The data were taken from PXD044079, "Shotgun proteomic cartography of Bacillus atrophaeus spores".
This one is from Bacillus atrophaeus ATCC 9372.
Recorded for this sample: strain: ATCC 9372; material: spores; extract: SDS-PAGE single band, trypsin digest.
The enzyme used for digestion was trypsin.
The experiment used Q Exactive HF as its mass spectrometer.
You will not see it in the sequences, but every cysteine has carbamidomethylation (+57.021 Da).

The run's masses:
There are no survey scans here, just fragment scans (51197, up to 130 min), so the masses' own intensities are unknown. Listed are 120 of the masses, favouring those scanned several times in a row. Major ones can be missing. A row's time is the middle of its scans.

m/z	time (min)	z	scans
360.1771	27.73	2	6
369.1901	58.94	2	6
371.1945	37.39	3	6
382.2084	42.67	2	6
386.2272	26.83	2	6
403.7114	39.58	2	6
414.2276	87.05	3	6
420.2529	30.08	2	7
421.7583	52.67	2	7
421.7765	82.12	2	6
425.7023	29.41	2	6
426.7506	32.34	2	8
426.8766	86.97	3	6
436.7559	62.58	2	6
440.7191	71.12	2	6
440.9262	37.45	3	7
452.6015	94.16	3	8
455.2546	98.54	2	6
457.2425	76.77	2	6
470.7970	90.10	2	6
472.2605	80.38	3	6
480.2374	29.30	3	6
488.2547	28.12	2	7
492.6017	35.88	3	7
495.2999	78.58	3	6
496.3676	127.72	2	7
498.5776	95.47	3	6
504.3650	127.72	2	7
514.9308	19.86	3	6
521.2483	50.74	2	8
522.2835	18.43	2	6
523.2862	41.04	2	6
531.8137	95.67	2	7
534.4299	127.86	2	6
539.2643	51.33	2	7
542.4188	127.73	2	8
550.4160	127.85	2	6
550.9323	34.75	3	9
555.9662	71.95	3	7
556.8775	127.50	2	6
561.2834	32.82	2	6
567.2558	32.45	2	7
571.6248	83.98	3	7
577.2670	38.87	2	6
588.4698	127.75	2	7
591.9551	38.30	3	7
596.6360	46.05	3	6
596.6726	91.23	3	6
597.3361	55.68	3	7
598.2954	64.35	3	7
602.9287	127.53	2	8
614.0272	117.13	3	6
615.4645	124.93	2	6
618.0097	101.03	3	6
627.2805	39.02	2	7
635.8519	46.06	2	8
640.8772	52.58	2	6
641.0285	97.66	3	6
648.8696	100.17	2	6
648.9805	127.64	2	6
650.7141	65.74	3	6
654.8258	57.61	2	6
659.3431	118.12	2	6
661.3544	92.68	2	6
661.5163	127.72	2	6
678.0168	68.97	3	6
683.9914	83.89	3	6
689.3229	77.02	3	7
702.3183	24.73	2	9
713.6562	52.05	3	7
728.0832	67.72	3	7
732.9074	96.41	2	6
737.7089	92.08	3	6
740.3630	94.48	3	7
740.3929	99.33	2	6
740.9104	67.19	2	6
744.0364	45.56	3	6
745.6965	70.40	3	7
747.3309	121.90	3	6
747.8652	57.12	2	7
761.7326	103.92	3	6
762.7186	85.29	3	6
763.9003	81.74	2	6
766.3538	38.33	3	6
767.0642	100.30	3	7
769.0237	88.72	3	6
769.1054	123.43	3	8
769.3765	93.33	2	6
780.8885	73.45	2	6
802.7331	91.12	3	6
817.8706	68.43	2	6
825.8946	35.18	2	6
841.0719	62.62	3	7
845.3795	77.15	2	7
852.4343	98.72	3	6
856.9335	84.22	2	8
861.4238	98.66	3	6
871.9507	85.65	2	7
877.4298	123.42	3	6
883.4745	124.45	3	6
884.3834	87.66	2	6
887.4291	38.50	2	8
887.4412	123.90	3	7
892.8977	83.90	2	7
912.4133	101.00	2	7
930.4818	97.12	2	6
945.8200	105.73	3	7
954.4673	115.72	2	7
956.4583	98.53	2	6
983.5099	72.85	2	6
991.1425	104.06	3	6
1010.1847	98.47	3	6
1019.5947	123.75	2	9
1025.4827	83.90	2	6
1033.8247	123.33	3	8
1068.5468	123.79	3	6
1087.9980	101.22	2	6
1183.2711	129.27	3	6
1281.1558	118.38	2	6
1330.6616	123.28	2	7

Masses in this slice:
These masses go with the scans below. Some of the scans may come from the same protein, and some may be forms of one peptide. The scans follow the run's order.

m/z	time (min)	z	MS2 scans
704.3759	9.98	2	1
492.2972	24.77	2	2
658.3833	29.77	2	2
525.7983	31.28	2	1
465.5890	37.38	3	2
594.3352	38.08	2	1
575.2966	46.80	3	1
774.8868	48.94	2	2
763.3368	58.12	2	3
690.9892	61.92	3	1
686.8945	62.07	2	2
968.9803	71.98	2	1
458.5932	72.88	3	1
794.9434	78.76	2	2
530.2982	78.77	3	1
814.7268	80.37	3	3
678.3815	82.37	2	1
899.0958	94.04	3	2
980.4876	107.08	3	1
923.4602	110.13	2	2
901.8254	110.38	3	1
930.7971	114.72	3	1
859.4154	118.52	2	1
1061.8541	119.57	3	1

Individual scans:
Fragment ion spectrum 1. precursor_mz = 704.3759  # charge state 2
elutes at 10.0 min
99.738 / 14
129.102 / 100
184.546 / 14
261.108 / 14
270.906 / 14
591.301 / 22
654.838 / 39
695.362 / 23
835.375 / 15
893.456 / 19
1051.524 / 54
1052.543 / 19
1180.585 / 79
Likeliest peptide: VKEGTTSDTVSKR (prob. 90%)
From: Transporter involved in surfactin self-resistance (BATR1942_00890, A0ABM5LTE9)
Peaks accounted for: y12++ 654.838; p-H2O++ 695.362; y8 893.456; y10 1051.524; y11 1180.585

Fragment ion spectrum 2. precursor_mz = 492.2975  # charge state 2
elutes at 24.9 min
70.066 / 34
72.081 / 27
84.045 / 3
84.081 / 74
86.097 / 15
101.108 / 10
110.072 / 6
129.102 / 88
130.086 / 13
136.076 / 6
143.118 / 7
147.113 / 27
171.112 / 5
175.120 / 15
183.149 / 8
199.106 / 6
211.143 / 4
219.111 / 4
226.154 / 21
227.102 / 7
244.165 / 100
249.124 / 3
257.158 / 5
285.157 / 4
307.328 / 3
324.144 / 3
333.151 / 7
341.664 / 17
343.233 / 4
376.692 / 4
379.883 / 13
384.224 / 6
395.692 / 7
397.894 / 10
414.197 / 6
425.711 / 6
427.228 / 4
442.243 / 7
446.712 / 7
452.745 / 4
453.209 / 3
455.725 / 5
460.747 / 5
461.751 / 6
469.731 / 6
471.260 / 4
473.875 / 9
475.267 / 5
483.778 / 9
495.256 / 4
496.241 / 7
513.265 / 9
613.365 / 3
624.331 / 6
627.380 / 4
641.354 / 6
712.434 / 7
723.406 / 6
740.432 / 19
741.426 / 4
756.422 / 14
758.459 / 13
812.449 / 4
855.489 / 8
Likeliest peptide: KVENGLVPK (prob. 99%)
From: Transporter involved in surfactin self-resistance (BATR1942_00890, A0ABM5LTE9)
Peaks accounted for: immonium P 70.066; immonium V 72.081; immonium E-H2O 84.045; immonium K-NH3 84.081; immonium L/I 86.097; a1 101.108; y1-H2O 129.102; y1-NH3 130.086; int GL-CO 143.118; y1 147.113; int GL 171.112; b2-NH3 211.143; y2-H2O 226.154; y2 244.165; int NGL 285.157; y3 343.233; int NGLV 384.224; int ENGL 414.197; b4 471.260; p-NH3++ 483.778; a6 613.365; b6-NH3 624.331; y6 627.380; b6 641.354; a7 712.434; b7-NH3 723.406; b7 740.432; y7 756.422; y8 855.489

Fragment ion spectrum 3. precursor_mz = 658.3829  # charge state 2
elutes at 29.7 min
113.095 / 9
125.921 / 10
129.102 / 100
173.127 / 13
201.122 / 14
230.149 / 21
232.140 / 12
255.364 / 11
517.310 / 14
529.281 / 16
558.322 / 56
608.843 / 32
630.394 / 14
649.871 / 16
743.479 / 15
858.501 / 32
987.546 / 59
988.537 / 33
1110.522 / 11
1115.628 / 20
Likeliest peptide: VTKEDIINAGKK (prob. 99%)
From: Metalloprotease (BATR1942_06230, A0ABM5LWT2)
Peaks accounted for: y1-H2O 129.102; a2 173.127; b2 201.122; int TK 230.149; y5 517.310; y10++ 558.322; y11++ 608.843; y6 630.394; p-NH3++ 649.871; y7 743.479; y8 858.501; y9 987.546; y10 1115.628

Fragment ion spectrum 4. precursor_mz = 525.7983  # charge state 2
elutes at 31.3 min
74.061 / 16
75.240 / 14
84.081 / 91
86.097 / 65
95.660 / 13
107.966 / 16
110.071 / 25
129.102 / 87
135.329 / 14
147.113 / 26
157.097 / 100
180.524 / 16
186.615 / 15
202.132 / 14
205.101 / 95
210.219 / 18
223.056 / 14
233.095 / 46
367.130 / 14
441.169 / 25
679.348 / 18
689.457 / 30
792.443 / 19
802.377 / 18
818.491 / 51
Likeliest peptide: TMETIKVTK (prob. 90%)
From: ACT domain-containing protein (BATR1942_06250, A0ABM5LWL3)
Peaks accounted for: a1 74.061; immonium K-NH3 84.081; immonium L/I 86.097; y1-H2O 129.102; y1 147.113; a2 205.101; b2 233.095; y6 689.457; y7 818.491

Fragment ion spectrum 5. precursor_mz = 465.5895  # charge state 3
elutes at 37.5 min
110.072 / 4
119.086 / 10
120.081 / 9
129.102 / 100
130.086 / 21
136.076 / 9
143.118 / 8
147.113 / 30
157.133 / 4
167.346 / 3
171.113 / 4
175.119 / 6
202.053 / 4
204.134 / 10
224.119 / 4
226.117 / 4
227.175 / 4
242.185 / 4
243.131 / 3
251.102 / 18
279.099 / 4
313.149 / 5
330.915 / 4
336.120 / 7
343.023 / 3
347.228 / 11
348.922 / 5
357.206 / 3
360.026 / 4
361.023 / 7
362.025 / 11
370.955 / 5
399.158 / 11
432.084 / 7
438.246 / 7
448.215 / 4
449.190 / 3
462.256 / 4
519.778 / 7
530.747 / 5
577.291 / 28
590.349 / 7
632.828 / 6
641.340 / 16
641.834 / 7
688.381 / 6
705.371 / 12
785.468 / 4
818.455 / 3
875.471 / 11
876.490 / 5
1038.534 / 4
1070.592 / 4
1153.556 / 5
Likeliest peptide: LKDYGLDKDTVK (prob. 99%)
From: Transporter involved in surfactin self-resistance (BATR1942_00890, A0ABM5LTE9)
Peaks accounted for: y1-H2O 129.102; y1-NH3 130.086; immonium Y 136.076; y1 147.113; b2 242.185; int DYG 336.120; y3 347.228; b3 357.206; y8++ 438.246; y4 462.256; y9++ 519.778; b5 577.291; y5 590.349; y11-NH3++ 632.828; y11++ 641.340; y6 705.371; y7 818.455; y8 875.471; y9 1038.534; y10 1153.556

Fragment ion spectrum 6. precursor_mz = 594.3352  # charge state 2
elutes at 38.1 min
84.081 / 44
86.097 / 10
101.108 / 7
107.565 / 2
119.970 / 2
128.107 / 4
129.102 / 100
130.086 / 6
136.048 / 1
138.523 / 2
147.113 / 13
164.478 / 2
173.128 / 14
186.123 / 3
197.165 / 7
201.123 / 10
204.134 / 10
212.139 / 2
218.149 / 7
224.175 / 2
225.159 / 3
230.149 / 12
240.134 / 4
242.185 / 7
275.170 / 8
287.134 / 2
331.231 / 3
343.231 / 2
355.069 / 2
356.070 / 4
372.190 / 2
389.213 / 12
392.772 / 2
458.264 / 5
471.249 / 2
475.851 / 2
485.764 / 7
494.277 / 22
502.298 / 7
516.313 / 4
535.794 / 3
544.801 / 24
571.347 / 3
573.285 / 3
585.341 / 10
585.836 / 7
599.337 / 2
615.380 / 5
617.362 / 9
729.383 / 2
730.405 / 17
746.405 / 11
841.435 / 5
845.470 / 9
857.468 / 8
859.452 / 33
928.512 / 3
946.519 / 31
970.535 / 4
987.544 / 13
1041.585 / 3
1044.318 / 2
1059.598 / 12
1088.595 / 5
Compared with scan 3, this peptide measures about 128.10 Da lighter. Recurring here: that scan's b2. Shifted by that mass: scan 3's y5 to 389.213 (y4 here), y6 to 502.298 (y5 here), y7 to 615.380 (y6 here), y8 to 730.405 (y7 here), y9 to 859.452 (y8 here).
Likeliest peptide: VTKEDIINAGK (prob. 99%)
From: Metalloprotease (BATR1942_06230, A0ABM5LWT2)
Peaks accounted for: immonium K-NH3 84.081; immonium L/I 86.097; immonium K 101.108; y1-H2O 129.102; y1-NH3 130.086; y1 147.113; a2 173.128; y2-H2O 186.123; b2 201.123; y2 204.134; int TK-H2O 212.139; int TK 230.149; y3 275.170; y4-NH3 372.190; y4 389.213; b4 458.264; y9-NH3++ 485.764; y9++ 494.277; y5 502.298; y10-H2O++ 535.794; y10++ 544.801; b5 573.285; y6 615.380; y7 730.405; y8-H2O 841.435; y8 859.452; y9 987.544; y10 1088.595
Looks chimeric with: KLTVETGQLAK [z=2] - y2 218.149; b2 242.185; y3 331.231; b3 343.231; y5 516.313; b5 571.347; y6 617.362; y7 746.405; y8 845.470; b8 857.468; y9 946.519; y10 1059.598

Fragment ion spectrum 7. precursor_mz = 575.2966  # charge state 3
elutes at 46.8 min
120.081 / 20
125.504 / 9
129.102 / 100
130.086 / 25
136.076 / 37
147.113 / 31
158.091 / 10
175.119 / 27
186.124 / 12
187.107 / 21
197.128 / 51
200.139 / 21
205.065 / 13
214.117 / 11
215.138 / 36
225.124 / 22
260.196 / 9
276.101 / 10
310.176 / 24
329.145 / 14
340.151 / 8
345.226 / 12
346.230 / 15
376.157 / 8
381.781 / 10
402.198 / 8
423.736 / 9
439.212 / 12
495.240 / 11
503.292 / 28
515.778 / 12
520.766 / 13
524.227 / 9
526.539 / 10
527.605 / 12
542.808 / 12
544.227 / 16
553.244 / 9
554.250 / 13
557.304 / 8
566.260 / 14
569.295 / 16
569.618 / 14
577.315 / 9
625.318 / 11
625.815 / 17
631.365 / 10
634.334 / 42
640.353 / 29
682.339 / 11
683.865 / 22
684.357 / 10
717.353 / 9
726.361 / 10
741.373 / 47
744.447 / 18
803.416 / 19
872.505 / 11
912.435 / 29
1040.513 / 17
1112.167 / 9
Likeliest peptide: ELDVNIKTEKDEYK (prob. 99%)
From: Transporter involved in surfactin self-resistance (BATR1942_00890, A0ABM5LTE9)
Peaks accounted for: y1-H2O 129.102; y1-NH3 130.086; immonium Y 136.076; y1 147.113; int VN-CO 186.124; int VN 214.117; a2 215.138; b2-H2O 225.124; y2 310.176; int DVN 329.145; b3-H2O 340.151; y3 439.212; y8++ 520.766; y4 554.250; p-H2O+++ 569.295; p-NH3+++ 569.618; y9++ 577.315; y10-H2O++ 625.318; y10-NH3++ 625.815; y10++ 634.334; y5 682.339; y11++ 683.865; b6 684.357; y12++ 741.373; y7 912.435; y8 1040.513

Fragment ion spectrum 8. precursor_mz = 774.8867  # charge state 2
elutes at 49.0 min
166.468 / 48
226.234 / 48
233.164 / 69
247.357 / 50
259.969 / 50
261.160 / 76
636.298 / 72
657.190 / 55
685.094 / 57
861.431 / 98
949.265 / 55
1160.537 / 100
Likeliest peptide: FLQGNQTDAQEVAK (prob. 60%)
From: Blue light GTP-binding receptor (BATR1942_12940, A0ABN3ZCI3), if the peptide is right
Peaks accounted for: a2 233.164; b2 261.160; y12-NH3++ 636.298; y8 861.431; y11 1160.537

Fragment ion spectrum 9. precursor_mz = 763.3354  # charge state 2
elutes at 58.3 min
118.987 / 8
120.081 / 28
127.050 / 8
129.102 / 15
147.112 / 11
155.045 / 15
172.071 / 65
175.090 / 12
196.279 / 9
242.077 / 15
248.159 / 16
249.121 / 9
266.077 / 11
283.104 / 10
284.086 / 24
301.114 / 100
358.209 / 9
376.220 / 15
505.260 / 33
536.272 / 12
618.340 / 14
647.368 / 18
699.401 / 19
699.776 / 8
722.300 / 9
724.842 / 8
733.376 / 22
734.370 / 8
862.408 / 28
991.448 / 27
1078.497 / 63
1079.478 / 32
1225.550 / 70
Likeliest peptide: NGEFSEEDIEQTK (prob. 99%)
From: Metalloprotease (BATR1942_06230, A0ABM5LWT2)
Peaks accounted for: immonium F 120.081; y1-H2O 129.102; y1 147.112; b2-NH3 155.045; b2 172.071; y2 248.159; b3-H2O 283.104; b3-NH3 284.086; b3 301.114; y3-H2O 358.209; y3 376.220; y4 505.260; y5 618.340; y6 733.376; y7 862.408; y8 991.448; y9 1078.497; y10 1225.550

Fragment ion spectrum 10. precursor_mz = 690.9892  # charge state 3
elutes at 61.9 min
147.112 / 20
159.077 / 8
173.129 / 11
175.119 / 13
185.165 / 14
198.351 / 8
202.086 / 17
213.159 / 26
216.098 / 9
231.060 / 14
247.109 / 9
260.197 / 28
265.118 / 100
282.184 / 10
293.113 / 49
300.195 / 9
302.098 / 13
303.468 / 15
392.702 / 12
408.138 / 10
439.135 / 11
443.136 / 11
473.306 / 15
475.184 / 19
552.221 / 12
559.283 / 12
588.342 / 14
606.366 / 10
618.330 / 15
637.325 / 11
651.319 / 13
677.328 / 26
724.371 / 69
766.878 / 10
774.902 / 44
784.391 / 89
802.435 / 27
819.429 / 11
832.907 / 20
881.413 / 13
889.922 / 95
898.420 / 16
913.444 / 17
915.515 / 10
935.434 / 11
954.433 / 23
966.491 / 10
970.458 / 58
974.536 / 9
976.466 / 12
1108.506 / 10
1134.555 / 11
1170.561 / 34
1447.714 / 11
Likeliest peptide: YEDDTPDFDKEKDNVLK (prob. 99%)
From: Transporter involved in surfactin self-resistance (BATR1942_00890, A0ABM5LTE9)
Peaks accounted for: y1 147.112; int VL-CO 185.165; int VL 213.159; int DD 231.060; y2 260.197; a2 265.118; b2 293.113; b3 408.138; y4 473.306; y5 588.342; y10++ 618.330; y12++ 724.371; y13++ 774.902; y15-NH3++ 881.413; y15++ 889.922; y16++ 954.433

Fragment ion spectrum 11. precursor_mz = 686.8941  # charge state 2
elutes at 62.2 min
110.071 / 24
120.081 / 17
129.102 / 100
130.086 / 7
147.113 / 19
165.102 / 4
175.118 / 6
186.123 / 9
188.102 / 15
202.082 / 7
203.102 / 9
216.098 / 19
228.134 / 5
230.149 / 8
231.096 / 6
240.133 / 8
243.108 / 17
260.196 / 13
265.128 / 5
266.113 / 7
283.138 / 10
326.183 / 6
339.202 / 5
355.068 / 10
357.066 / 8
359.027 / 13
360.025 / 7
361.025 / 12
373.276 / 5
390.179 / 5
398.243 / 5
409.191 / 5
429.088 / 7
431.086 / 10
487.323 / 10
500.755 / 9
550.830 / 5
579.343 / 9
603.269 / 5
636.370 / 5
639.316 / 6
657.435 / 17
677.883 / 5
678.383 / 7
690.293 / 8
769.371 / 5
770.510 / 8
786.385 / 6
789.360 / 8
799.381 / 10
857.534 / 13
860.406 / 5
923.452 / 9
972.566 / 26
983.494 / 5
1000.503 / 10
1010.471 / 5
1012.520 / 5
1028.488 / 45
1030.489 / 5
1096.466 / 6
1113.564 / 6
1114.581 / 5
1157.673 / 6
Likeliest peptide: TNGKDSIGINIIK (prob. 99%)
From: Transporter involved in surfactin self-resistance (BATR1942_00890, A0ABM5LTE9)
Peaks accounted for: y1-H2O 129.102; y1-NH3 130.086; y1 147.113; a2 188.102; b2 216.098; y2 260.196; y3 373.276; y4 487.323; b10++ 500.755; y10++ 550.830; y11++ 579.343; b6 603.269; y12++ 636.370; y6 657.435; p-H2O++ 677.883; p-NH3++ 678.383; y7 770.510; y8 857.534; y9 972.566; b10-NH3 983.494; b10 1000.503; y11 1157.673
Looks chimeric with: NTKPAAVNWFHS [z=2] - y2 243.108; y5 690.293; y6 789.360; y7 860.406; y9 1028.488

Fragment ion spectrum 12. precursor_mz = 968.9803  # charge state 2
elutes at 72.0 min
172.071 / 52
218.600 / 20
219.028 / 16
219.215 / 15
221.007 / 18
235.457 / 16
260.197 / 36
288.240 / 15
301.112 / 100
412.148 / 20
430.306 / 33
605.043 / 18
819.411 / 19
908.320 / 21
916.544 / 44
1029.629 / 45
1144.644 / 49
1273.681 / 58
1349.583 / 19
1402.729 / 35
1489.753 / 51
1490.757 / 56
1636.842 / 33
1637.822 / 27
Against scan 9, the neutral mass is about 411.29 Da heavier. Shared peaks include that scan's b2 and b3. Moved by the same mass: scan 9's y4 to 916.544 (y8 here), y5 to 1029.629 (y9 here), y6 to 1144.644 (y10 here), y7 to 1273.681 (y11 here), y8 to 1402.729 (y12 here).
Likeliest peptide: NGEFSEEDIEQTKAVIK (prob. 99%)
From: Metalloprotease (BATR1942_06230, A0ABM5LWT2)
Peaks accounted for: b2 172.071; y2 260.197; b3 301.112; y4 430.306; b8 908.320; y8 916.544; y9 1029.629; y10 1144.644; y11 1273.681; y12 1402.729; y13 1489.753; y13 13C 1490.757; y14 1636.842

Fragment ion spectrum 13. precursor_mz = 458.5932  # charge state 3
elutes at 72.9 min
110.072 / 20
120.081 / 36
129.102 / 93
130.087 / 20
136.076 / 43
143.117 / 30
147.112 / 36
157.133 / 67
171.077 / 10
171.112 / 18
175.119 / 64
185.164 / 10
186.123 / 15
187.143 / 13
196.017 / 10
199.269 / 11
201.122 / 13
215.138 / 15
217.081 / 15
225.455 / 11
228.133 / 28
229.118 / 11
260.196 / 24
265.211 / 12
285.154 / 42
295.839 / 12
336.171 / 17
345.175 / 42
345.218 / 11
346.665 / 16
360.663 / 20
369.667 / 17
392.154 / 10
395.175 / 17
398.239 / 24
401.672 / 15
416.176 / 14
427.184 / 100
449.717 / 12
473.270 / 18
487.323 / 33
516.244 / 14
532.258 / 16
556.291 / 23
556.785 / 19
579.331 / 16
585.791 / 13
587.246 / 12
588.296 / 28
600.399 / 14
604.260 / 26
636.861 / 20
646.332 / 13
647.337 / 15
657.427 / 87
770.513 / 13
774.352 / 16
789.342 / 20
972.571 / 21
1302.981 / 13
Against scan 11, the neutral mass is about 0.98 Da heavier. Recurring here: that scan's y1, y2, y4, y6, y7 and y9. Shifted by that mass, divided by the ion's charge: scan 11's b2 to 217.081, b6 to 604.260, y12++ to 636.861.
Likeliest peptide: TN[Deamidated]GKDSIGINIIK (prob. 99%)
From: Transporter involved in surfactin self-resistance (BATR1942_00890, A0ABM5LTE9)
Peaks accounted for: y1-H2O 129.102; y1-NH3 130.087; y1 147.112; y3++ 187.143; b2 217.081; y2 260.196; int GIN 285.154; int IGIN 398.239; int N[Deamidated]GKD 416.176; y4 487.323; y5 600.399; b6 604.260; y12++ 636.861; y6 657.427; y7 770.513; b8 774.352; y9 972.571

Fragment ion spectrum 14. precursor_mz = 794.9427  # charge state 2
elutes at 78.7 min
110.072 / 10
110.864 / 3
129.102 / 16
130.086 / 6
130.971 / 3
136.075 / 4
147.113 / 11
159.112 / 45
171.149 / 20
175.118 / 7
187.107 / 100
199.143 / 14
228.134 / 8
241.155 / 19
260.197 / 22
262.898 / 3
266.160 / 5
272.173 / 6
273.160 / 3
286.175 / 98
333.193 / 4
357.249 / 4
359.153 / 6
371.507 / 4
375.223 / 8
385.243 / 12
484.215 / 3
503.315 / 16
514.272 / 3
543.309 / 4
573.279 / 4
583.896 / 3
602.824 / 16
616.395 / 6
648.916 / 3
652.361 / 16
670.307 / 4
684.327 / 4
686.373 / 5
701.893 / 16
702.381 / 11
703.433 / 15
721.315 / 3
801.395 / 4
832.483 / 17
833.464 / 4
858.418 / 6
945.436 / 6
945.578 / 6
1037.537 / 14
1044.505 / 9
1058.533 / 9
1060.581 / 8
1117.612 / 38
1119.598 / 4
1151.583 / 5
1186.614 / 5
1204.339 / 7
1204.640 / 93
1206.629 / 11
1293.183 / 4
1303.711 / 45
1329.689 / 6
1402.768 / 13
Likeliest peptide: SVVVSGDIESIKDLK (prob. 99%)
From: Transporter involved in surfactin self-resistance (BATR1942_00890, A0ABM5LTE9)
Peaks accounted for: y1-H2O 129.102; y1-NH3 130.086; y1 147.113; a2 159.112; int VV-CO 171.149; b2 187.107; int VV 199.143; y2 260.197; b3 286.175; a4 357.249; int VSGD 359.153; y3 375.223; b4 385.243; y4 503.315; y11++ 602.824; y5 616.395; y12++ 652.361; y13++ 701.893; y6 703.433; y7 832.483; y9 1060.581; y10 1117.612; y11 1204.640; y12 1303.711; b13 1329.689; y13 1402.768

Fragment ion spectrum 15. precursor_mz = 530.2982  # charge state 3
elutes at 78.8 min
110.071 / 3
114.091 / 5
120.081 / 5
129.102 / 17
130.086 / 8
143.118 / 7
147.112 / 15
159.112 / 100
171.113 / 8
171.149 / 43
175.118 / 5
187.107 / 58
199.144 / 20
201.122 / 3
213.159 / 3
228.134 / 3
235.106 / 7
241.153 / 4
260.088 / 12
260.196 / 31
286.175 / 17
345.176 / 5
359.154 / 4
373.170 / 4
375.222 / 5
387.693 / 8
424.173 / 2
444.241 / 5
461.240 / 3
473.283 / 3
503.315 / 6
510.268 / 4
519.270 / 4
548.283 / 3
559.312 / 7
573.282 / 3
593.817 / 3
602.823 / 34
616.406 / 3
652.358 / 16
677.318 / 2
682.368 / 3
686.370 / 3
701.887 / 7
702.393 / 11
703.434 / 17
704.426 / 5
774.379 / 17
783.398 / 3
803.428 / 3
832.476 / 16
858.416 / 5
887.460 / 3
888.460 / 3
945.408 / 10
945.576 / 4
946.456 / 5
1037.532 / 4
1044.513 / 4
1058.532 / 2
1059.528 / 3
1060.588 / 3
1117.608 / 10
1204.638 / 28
The same neutral mass as scan 14, in a different charge state and at about the same time. Recurring here: that scan's y6, y7, y9, y10, y11, y11++, y12++ and y13++.
Likeliest peptide: SVVVSGDIESIKDLK (prob. 99%)
From: Transporter involved in surfactin self-resistance (BATR1942_00890, A0ABM5LTE9)
Peaks accounted for: y1-H2O 129.102; y1-NH3 130.086; y1 147.112; a2 159.112; int VV-CO 171.149; b2 187.107; int VV 199.144; int SI 201.122; int SGD 260.088; y2 260.196; b3 286.175; int VSGD 359.154; int SGDI 373.170; y3 375.222; int SIKD 444.241; y8++ 473.283; y4 503.315; y10++ 559.312; y11-H2O++ 593.817; y11++ 602.823; y5 616.406; y12++ 652.358; y13++ 701.887; y13++ 13C 702.393; y6 703.434; y7 832.476; y9 1060.588; y10 1117.608; y11 1204.638

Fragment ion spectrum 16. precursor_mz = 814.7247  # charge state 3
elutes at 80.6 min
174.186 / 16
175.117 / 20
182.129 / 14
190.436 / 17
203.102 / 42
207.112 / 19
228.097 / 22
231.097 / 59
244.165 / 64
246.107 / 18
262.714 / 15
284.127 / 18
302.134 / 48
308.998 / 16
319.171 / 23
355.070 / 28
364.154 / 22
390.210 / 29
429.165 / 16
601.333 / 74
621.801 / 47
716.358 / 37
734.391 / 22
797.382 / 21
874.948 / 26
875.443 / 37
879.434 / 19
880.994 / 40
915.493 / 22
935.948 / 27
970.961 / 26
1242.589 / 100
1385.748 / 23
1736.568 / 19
Likeliest peptide: TEAAEALENASLPDDAKDPEISR (prob. 90%)
From: Transporter involved in surfactin self-resistance (BATR1942_00890, A0ABM5LTE9)
Peaks accounted for: y1 175.117; a2 203.102; b2 231.097; b3-H2O 284.127; b3 302.134; y5 601.333; y11++ 621.801; y6 716.358; b8-H2O 797.382; y8 915.493; y11 1242.589

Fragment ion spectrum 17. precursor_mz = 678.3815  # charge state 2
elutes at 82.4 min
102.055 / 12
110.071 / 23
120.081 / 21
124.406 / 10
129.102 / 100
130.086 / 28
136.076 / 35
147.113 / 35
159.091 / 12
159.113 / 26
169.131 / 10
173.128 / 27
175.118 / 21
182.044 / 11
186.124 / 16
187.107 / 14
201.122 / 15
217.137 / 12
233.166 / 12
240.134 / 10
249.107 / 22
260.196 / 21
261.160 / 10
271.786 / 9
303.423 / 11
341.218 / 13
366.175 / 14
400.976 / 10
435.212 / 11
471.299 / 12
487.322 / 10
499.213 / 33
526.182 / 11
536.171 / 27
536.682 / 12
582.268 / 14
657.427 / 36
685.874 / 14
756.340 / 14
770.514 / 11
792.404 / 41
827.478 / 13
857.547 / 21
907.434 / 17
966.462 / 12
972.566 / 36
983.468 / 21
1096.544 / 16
Against scan 11, this peptide measures about 17.03 Da lighter. Shared peaks include that scan's y1, y2, y4, y6, y7, y8 and y9. Shifted by that mass: scan 11's b10 to 983.468.
Likeliest peptide: TN[Ammonia-loss]GKDSIGINIIK (prob. 75%)
From: Transporter involved in surfactin self-resistance (BATR1942_00890, A0ABM5LTE9), if the peptide is right
Peaks accounted for: y1-H2O 129.102; y1-NH3 130.086; y1 147.113; b2-NH3 182.044; y2 260.196; int INI 341.218; b4-H2O 366.175; y4 487.322; b5 499.213; y6 657.427; b8 756.340; y7 770.514; y8 857.547; b10-NH3 966.462; y9 972.566; b10 983.468; b11 1096.544

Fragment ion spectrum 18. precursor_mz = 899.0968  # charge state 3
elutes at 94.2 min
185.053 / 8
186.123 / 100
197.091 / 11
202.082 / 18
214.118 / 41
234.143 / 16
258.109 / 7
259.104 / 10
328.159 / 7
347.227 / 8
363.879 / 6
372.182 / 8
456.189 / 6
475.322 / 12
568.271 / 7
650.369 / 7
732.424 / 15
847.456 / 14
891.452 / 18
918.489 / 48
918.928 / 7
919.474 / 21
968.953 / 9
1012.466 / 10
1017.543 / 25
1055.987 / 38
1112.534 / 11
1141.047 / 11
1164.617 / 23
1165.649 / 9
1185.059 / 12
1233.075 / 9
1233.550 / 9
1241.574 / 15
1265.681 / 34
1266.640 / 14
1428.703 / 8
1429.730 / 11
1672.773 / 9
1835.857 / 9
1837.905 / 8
Likeliest peptide: NVNSGLSSTYDEYTFVADQEKLSK (prob. 99%)
From: Transporter involved in surfactin self-resistance (BATR1942_00890, A0ABM5LTE9)
Peaks accounted for: a2 186.123; b2-NH3 197.091; int NS 202.082; b2 214.118; y2 234.143; int QE 258.109; int NSG 259.104; b3 328.159; y3 347.227; int NSGL 372.182; y4 475.322; b6-NH3 568.271; y6 732.424; y7 847.456; y8 918.489; y16++ 968.953; y17++ 1012.466; y9 1017.543; y18++ 1055.987; y19++ 1112.534; y20++ 1141.047; y10 1164.617; y22-NH3++ 1233.075; y22++ 1241.574; y11 1265.681; y12 1428.703; y14 1672.773; y15 1835.857

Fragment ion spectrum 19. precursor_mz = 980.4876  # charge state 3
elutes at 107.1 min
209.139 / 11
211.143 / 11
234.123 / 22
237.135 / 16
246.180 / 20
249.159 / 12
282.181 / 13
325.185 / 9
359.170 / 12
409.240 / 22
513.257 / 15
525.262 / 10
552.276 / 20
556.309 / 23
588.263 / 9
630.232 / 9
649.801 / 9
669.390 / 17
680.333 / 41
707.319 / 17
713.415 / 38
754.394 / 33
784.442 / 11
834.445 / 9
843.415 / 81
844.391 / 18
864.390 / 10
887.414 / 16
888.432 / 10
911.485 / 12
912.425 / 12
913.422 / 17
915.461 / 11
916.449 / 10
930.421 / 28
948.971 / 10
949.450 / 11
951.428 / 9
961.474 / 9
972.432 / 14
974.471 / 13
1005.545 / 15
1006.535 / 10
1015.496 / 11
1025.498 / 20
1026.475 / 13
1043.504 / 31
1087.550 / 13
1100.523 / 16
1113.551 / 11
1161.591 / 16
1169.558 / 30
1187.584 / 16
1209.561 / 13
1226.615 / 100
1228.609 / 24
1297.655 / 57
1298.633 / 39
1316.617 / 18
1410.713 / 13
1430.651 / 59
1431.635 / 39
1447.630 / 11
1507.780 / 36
Likeliest peptide: HVDTVQYSLGSENPLAGGNSNGALFYVK with an M+2 precursor (prob. 98%)
From: Transporter involved in surfactin self-resistance (BATR1942_00890, A0ABM5LTE9)
Peaks accounted for: a2 209.139; int PL 211.143; b2 237.135; y2 246.180; int PLA 282.181; int NPL 325.185; y3 409.240; b9-H2O++ 513.257; b5 552.276; y4 556.309; b12-H2O++ 649.801; y5 669.390; b6 680.333; b13-NH3++ 707.319; y15++ 754.394; b7 843.415; y8 911.485; b8-H2O 912.425; b18++ 913.422; b8 930.421; b19-H2O++ 961.474; b9-H2O 1025.498; b9-NH3 1026.475; b9 1043.504; b10 1100.523; b11-H2O 1169.558; b11 1187.584; y12-NH3 1209.561; y12 1226.615; y13 1297.655; b12 1316.617; y14 1410.713; b13 1430.651; y15 1507.780

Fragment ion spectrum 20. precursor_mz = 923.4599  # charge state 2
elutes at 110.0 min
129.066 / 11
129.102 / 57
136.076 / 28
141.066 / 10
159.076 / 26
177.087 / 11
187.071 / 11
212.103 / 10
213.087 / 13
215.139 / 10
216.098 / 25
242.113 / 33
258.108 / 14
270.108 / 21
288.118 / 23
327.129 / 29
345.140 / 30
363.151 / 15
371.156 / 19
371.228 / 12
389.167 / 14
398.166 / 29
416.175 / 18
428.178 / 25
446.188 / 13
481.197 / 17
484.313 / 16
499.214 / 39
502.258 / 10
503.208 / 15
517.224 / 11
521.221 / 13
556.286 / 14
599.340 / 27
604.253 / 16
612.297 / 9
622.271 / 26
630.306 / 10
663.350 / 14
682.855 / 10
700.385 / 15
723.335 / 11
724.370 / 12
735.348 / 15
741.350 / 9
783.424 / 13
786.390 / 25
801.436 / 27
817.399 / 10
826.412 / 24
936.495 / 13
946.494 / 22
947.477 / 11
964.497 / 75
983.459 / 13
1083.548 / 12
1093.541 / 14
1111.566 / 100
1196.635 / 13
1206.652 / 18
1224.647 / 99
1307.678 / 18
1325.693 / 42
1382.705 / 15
Likeliest peptide: KIELDTTYFLTGTEGAS (prob. 99%)
From: Metalloprotease (BATR1942_06230, A0ABM5LWT2)
Peaks accounted for: int GA 129.066; immonium Y 136.076; y2-H2O 159.076; y2 177.087; int EG 187.071; int LT 215.139; y3-H2O 216.098; int EGA 258.108; int GTE-H2O 270.108; int GTE 288.118; y4-H2O 345.140; y4 363.151; b3 371.228; int TGTE 389.167; y5-H2O 446.188; b4 484.313; y6-H2O 503.208; y6 521.221; b9++ 556.286; b5 599.340; y7-H2O 604.253; y7 622.271; b11++ 663.350; b12-H2O++ 682.855; b6 700.385; y8 735.348; b7-H2O 783.424; b7 801.436; b15-H2O++ 826.412; b8-H2O 946.494; b8-NH3 947.477; b8 964.497; b9-H2O 1093.541; b9 1111.566; b10-H2O 1206.652; b10 1224.647; b11-H2O 1307.678; b11 1325.693; b12 1382.705

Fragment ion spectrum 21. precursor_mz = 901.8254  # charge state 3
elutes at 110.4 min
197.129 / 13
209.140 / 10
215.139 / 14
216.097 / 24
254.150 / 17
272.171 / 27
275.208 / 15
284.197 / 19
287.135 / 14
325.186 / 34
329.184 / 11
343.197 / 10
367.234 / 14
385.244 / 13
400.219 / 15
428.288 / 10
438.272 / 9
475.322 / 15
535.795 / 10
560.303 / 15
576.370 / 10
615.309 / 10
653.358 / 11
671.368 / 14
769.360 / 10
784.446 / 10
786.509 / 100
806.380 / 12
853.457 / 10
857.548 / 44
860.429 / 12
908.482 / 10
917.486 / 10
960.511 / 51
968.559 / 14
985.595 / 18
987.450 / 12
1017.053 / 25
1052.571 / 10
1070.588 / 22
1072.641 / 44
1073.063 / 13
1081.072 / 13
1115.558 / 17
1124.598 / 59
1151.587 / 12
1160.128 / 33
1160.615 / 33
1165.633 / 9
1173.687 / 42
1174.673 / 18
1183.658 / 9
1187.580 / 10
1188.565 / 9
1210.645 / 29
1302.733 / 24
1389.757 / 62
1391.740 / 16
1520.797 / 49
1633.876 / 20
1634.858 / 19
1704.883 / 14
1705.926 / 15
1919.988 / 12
Likeliest peptide: LGLTASQISQALMSETSQAPLTTVKK (prob. 99%)
From: Transporter involved in surfactin self-resistance (BATR1942_00890, A0ABM5LTE9)
Peaks accounted for: int LT-H2O 197.129; int LT 215.139; int SQ 216.097; y2 275.208; b3 284.197; int ASQ 287.135; int SQI 329.184; int GLTA 343.197; b4-H2O 367.234; b4 385.244; int ASQI 400.219; b5-H2O 438.272; y4 475.322; y5 576.370; b7-H2O 653.358; b7 671.368; b8 784.446; y7 786.509; y8 857.548; y17-NH3++ 908.482; y18++ 960.511; y9-NH3 968.559; y9 985.595; y19++ 1017.053; b11-H2O 1052.571; b11 1070.588; y10 1072.641; y20++ 1081.072; y21++ 1124.598; y22-NH3++ 1151.587; y22++ 1160.128; y11 1173.687; b12 1183.658; y23++ 1210.645; y12 1302.733; y13 1389.757; y14 1520.797; y15 1633.876; y18 1919.988

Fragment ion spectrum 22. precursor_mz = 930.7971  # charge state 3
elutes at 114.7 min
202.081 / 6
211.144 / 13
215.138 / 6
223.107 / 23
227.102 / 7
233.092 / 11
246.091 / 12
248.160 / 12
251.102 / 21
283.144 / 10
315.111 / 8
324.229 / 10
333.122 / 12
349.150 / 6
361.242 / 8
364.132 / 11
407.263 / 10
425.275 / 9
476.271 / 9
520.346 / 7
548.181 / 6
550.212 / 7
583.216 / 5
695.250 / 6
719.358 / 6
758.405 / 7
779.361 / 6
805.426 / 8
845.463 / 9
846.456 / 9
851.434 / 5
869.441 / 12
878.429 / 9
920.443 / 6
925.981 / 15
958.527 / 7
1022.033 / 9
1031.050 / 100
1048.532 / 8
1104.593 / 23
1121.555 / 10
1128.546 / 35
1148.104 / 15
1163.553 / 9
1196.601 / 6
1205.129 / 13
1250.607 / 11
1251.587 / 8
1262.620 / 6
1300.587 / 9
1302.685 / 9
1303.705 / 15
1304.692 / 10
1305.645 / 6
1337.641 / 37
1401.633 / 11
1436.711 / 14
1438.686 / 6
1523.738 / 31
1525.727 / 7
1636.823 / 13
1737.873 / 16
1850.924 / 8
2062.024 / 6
Likeliest peptide: YSMNSFPILTLSVSSDKDSLEDLTK (prob. 99%)
From: Transporter involved in surfactin self-resistance (BATR1942_00890, A0ABM5LTE9)
Peaks accounted for: int NS 202.081; int PI 211.144; int LT 215.138; a2 223.107; b2-H2O 233.092; int MN 246.091; y2 248.160; b2 251.102; int SMN-H2O 315.111; int PIL 324.229; int SMN 333.122; int NSF 349.150; y3 361.242; b3-H2O 364.132; int PILT 425.275; y4 476.271; b5 583.216; y7 805.426; y16++ 869.441; y17++ 925.981; y19-H2O++ 1022.033; y19++ 1031.050; y20++ 1104.593; y21++ 1148.104; y22-NH3++ 1196.601; y22++ 1205.129; y11 1250.607; y24-NH3++ 1305.645; y12 1337.641; y13 1436.711; y14 1523.738; y15 1636.823; y16 1737.873

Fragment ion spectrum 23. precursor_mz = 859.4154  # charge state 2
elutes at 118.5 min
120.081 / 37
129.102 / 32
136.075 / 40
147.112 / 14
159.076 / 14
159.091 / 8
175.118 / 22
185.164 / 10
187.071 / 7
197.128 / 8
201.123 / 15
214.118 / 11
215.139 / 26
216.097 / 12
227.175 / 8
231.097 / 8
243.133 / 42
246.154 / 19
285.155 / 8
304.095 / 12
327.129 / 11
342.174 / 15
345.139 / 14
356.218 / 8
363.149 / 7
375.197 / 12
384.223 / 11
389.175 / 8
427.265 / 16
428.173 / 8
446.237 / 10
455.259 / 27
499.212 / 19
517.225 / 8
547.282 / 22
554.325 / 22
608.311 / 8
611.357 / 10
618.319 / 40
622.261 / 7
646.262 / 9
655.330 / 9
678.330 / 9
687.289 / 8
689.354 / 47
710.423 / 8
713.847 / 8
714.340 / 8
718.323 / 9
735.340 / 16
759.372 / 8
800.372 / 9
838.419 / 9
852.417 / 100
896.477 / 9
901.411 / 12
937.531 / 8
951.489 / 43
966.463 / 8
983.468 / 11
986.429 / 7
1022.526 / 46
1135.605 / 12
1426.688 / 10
Relative to scan 20, this peptide measures about 128.09 Da lighter. Shared peaks include that scan's y4, y7 and y8. Shifted by that mass: that scan's b3 to 243.133 (b2 here), b4 to 356.218 (b3 here), b9 to 983.468 (b8 here).
Likeliest peptide: IELDTTYFLTGTEGAS (prob. 80%)
From: Metalloprotease (BATR1942_06230, A0ABM5LWT2), if the peptide is right
Peaks accounted for: immonium F 120.081; immonium Y 136.075; y2-H2O 159.076; a2 215.139; y3-H2O 216.097; b2 243.133; y4-H2O 345.139; b3 356.218; y4 363.149; y7 622.261; b6-H2O 655.330; y8 735.340; b8 983.468

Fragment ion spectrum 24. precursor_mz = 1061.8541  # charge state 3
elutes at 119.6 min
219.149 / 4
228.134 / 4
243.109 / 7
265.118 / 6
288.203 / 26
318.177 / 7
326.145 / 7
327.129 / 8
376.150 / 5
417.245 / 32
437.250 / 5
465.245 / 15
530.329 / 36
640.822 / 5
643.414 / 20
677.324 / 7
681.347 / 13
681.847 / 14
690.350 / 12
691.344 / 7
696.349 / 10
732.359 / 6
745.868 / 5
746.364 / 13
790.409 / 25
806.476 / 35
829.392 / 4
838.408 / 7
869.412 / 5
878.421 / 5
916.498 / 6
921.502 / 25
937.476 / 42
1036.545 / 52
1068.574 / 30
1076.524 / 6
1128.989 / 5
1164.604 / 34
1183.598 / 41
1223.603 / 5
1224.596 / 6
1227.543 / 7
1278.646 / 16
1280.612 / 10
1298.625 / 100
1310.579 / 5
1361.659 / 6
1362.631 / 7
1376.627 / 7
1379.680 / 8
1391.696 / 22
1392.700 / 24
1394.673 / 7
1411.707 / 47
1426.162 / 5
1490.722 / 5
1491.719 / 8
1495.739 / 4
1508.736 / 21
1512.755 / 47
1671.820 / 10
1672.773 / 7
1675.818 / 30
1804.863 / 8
Likeliest peptide: VVEHPDIFVQNTEYTLDDFDYIIELR (prob. 99%)
From: ACT domain-containing protein (BATR1942_06250, A0ABM5LWL3)
Peaks accounted for: int VQ 228.134; int QN 243.109; int YT 265.118; y2 288.203; y3 417.245; a4 437.250; b4 465.245; y4 530.329; y5 643.414; b6 677.324; b12-H2O++ 681.347; b12-H2O++ 13C 681.847; b12++ 690.350; b13-H2O++ 745.868; b13-NH3++ 746.364; b7 790.409; y6 806.476; y13++ 838.408; b15-NH3++ 878.421; y7 921.502; b8 937.476; b9 1036.545; y8 1068.574; b10 1164.604; y9 1183.598; b11 1278.646; y10-H2O 1280.612; y10 1298.625; y11-NH3 1394.673; y11 1411.707; b13-H2O 1490.722; b13-NH3 1491.719; y12-NH3 1495.739; b13 1508.736; y12 1512.755; y13 1675.818; y14 1804.863

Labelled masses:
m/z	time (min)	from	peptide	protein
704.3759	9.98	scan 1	VKEGTTSDTVSKR	Transporter involved in surfactin self-resistance (A0ABM5LTE9)
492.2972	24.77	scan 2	KVENGLVPK	Transporter involved in surfactin self-resistance (A0ABM5LTE9)
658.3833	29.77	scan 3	VTKEDIINAGKK	Metalloprotease (A0ABM5LWT2)
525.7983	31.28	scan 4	TMETIKVTK	ACT domain-containing protein (A0ABM5LWL3)
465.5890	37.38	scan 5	LKDYGLDKDTVK	Transporter involved in surfactin self-resistance (A0ABM5LTE9)
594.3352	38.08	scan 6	VTKEDIINAGK	Metalloprotease (A0ABM5LWT2)
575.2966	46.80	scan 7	ELDVNIKTEKDEYK	Transporter involved in surfactin self-resistance (A0ABM5LTE9)
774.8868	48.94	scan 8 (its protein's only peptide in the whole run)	FLQGNQTDAQEVAK (uncertain)	Blue light GTP-binding receptor (A0ABN3ZCI3), if the peptide is right (rests on one peptide)
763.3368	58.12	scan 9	NGEFSEEDIEQTK	Metalloprotease (A0ABM5LWT2)
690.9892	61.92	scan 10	YEDDTPDFDKEKDNVLK	Transporter involved in surfactin self-resistance (A0ABM5LTE9)
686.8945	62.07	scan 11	TNGKDSIGINIIK	Transporter involved in surfactin self-resistance (A0ABM5LTE9)
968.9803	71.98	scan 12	NGEFSEEDIEQTKAVIK	Metalloprotease (A0ABM5LWT2)
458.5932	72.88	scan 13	TN[Deamidated]GKDSIGINIIK	Transporter involved in surfactin self-resistance (A0ABM5LTE9)
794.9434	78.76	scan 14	SVVVSGDIESIKDLK	Transporter involved in surfactin self-resistance (A0ABM5LTE9)
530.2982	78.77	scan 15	SVVVSGDIESIKDLK	Transporter involved in surfactin self-resistance (A0ABM5LTE9)
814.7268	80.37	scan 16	TEAAEALENASLPDDAKDPEISR	Transporter involved in surfactin self-resistance (A0ABM5LTE9)
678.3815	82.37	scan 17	TN[Ammonia-loss]GKDSIGINIIK (uncertain)	Transporter involved in surfactin self-resistance (A0ABM5LTE9), if the peptide is right
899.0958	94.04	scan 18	NVNSGLSSTYDEYTFVADQEKLSK	Transporter involved in surfactin self-resistance (A0ABM5LTE9)
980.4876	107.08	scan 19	HVDTVQYSLGSENPLAGGNSNGALFYVK with an M+2 precursor	Transporter involved in surfactin self-resistance (A0ABM5LTE9)
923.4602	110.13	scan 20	KIELDTTYFLTGTEGAS	Metalloprotease (A0ABM5LWT2)
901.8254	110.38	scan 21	LGLTASQISQALMSETSQAPLTTVKK	Transporter involved in surfactin self-resistance (A0ABM5LTE9)
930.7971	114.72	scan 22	YSMNSFPILTLSVSSDKDSLEDLTK	Transporter involved in surfactin self-resistance (A0ABM5LTE9)
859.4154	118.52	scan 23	IELDTTYFLTGTEGAS (uncertain)	Metalloprotease (A0ABM5LWT2), if the peptide is right
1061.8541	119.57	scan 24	VVEHPDIFVQNTEYTLDDFDYIIELR	ACT domain-containing protein (A0ABM5LWL3)

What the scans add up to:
- Scans 1, 2, 5, 7, 10, 11, 13, 14, 15, 16, 18, 19, 21 and 22: 12 peptides of Transporter involved in surfactin self-resistance (BATR1942_00890, A0ABM5LTE9). These scans cover residues 107-163, 192-203, 226-240, 310-322, 626-670, 726-775, 779-792 and 818-830 of its 1054 residues. Scan 17 may belong here too.
- Scans 3, 6, 9, 12 and 20: 5 peptides of Metalloprotease (BATR1942_06230, A0ABM5LWT2). These scans cover residues 344-360 and 399-426 of its 426 residues. Scan 23 may belong here too.
- Scans 4 and 24: 2 peptides of ACT domain-containing protein (BATR1942_06250, A0ABM5LWL3). These scans cover residues 66-74 and 210-235 of its 263 residues.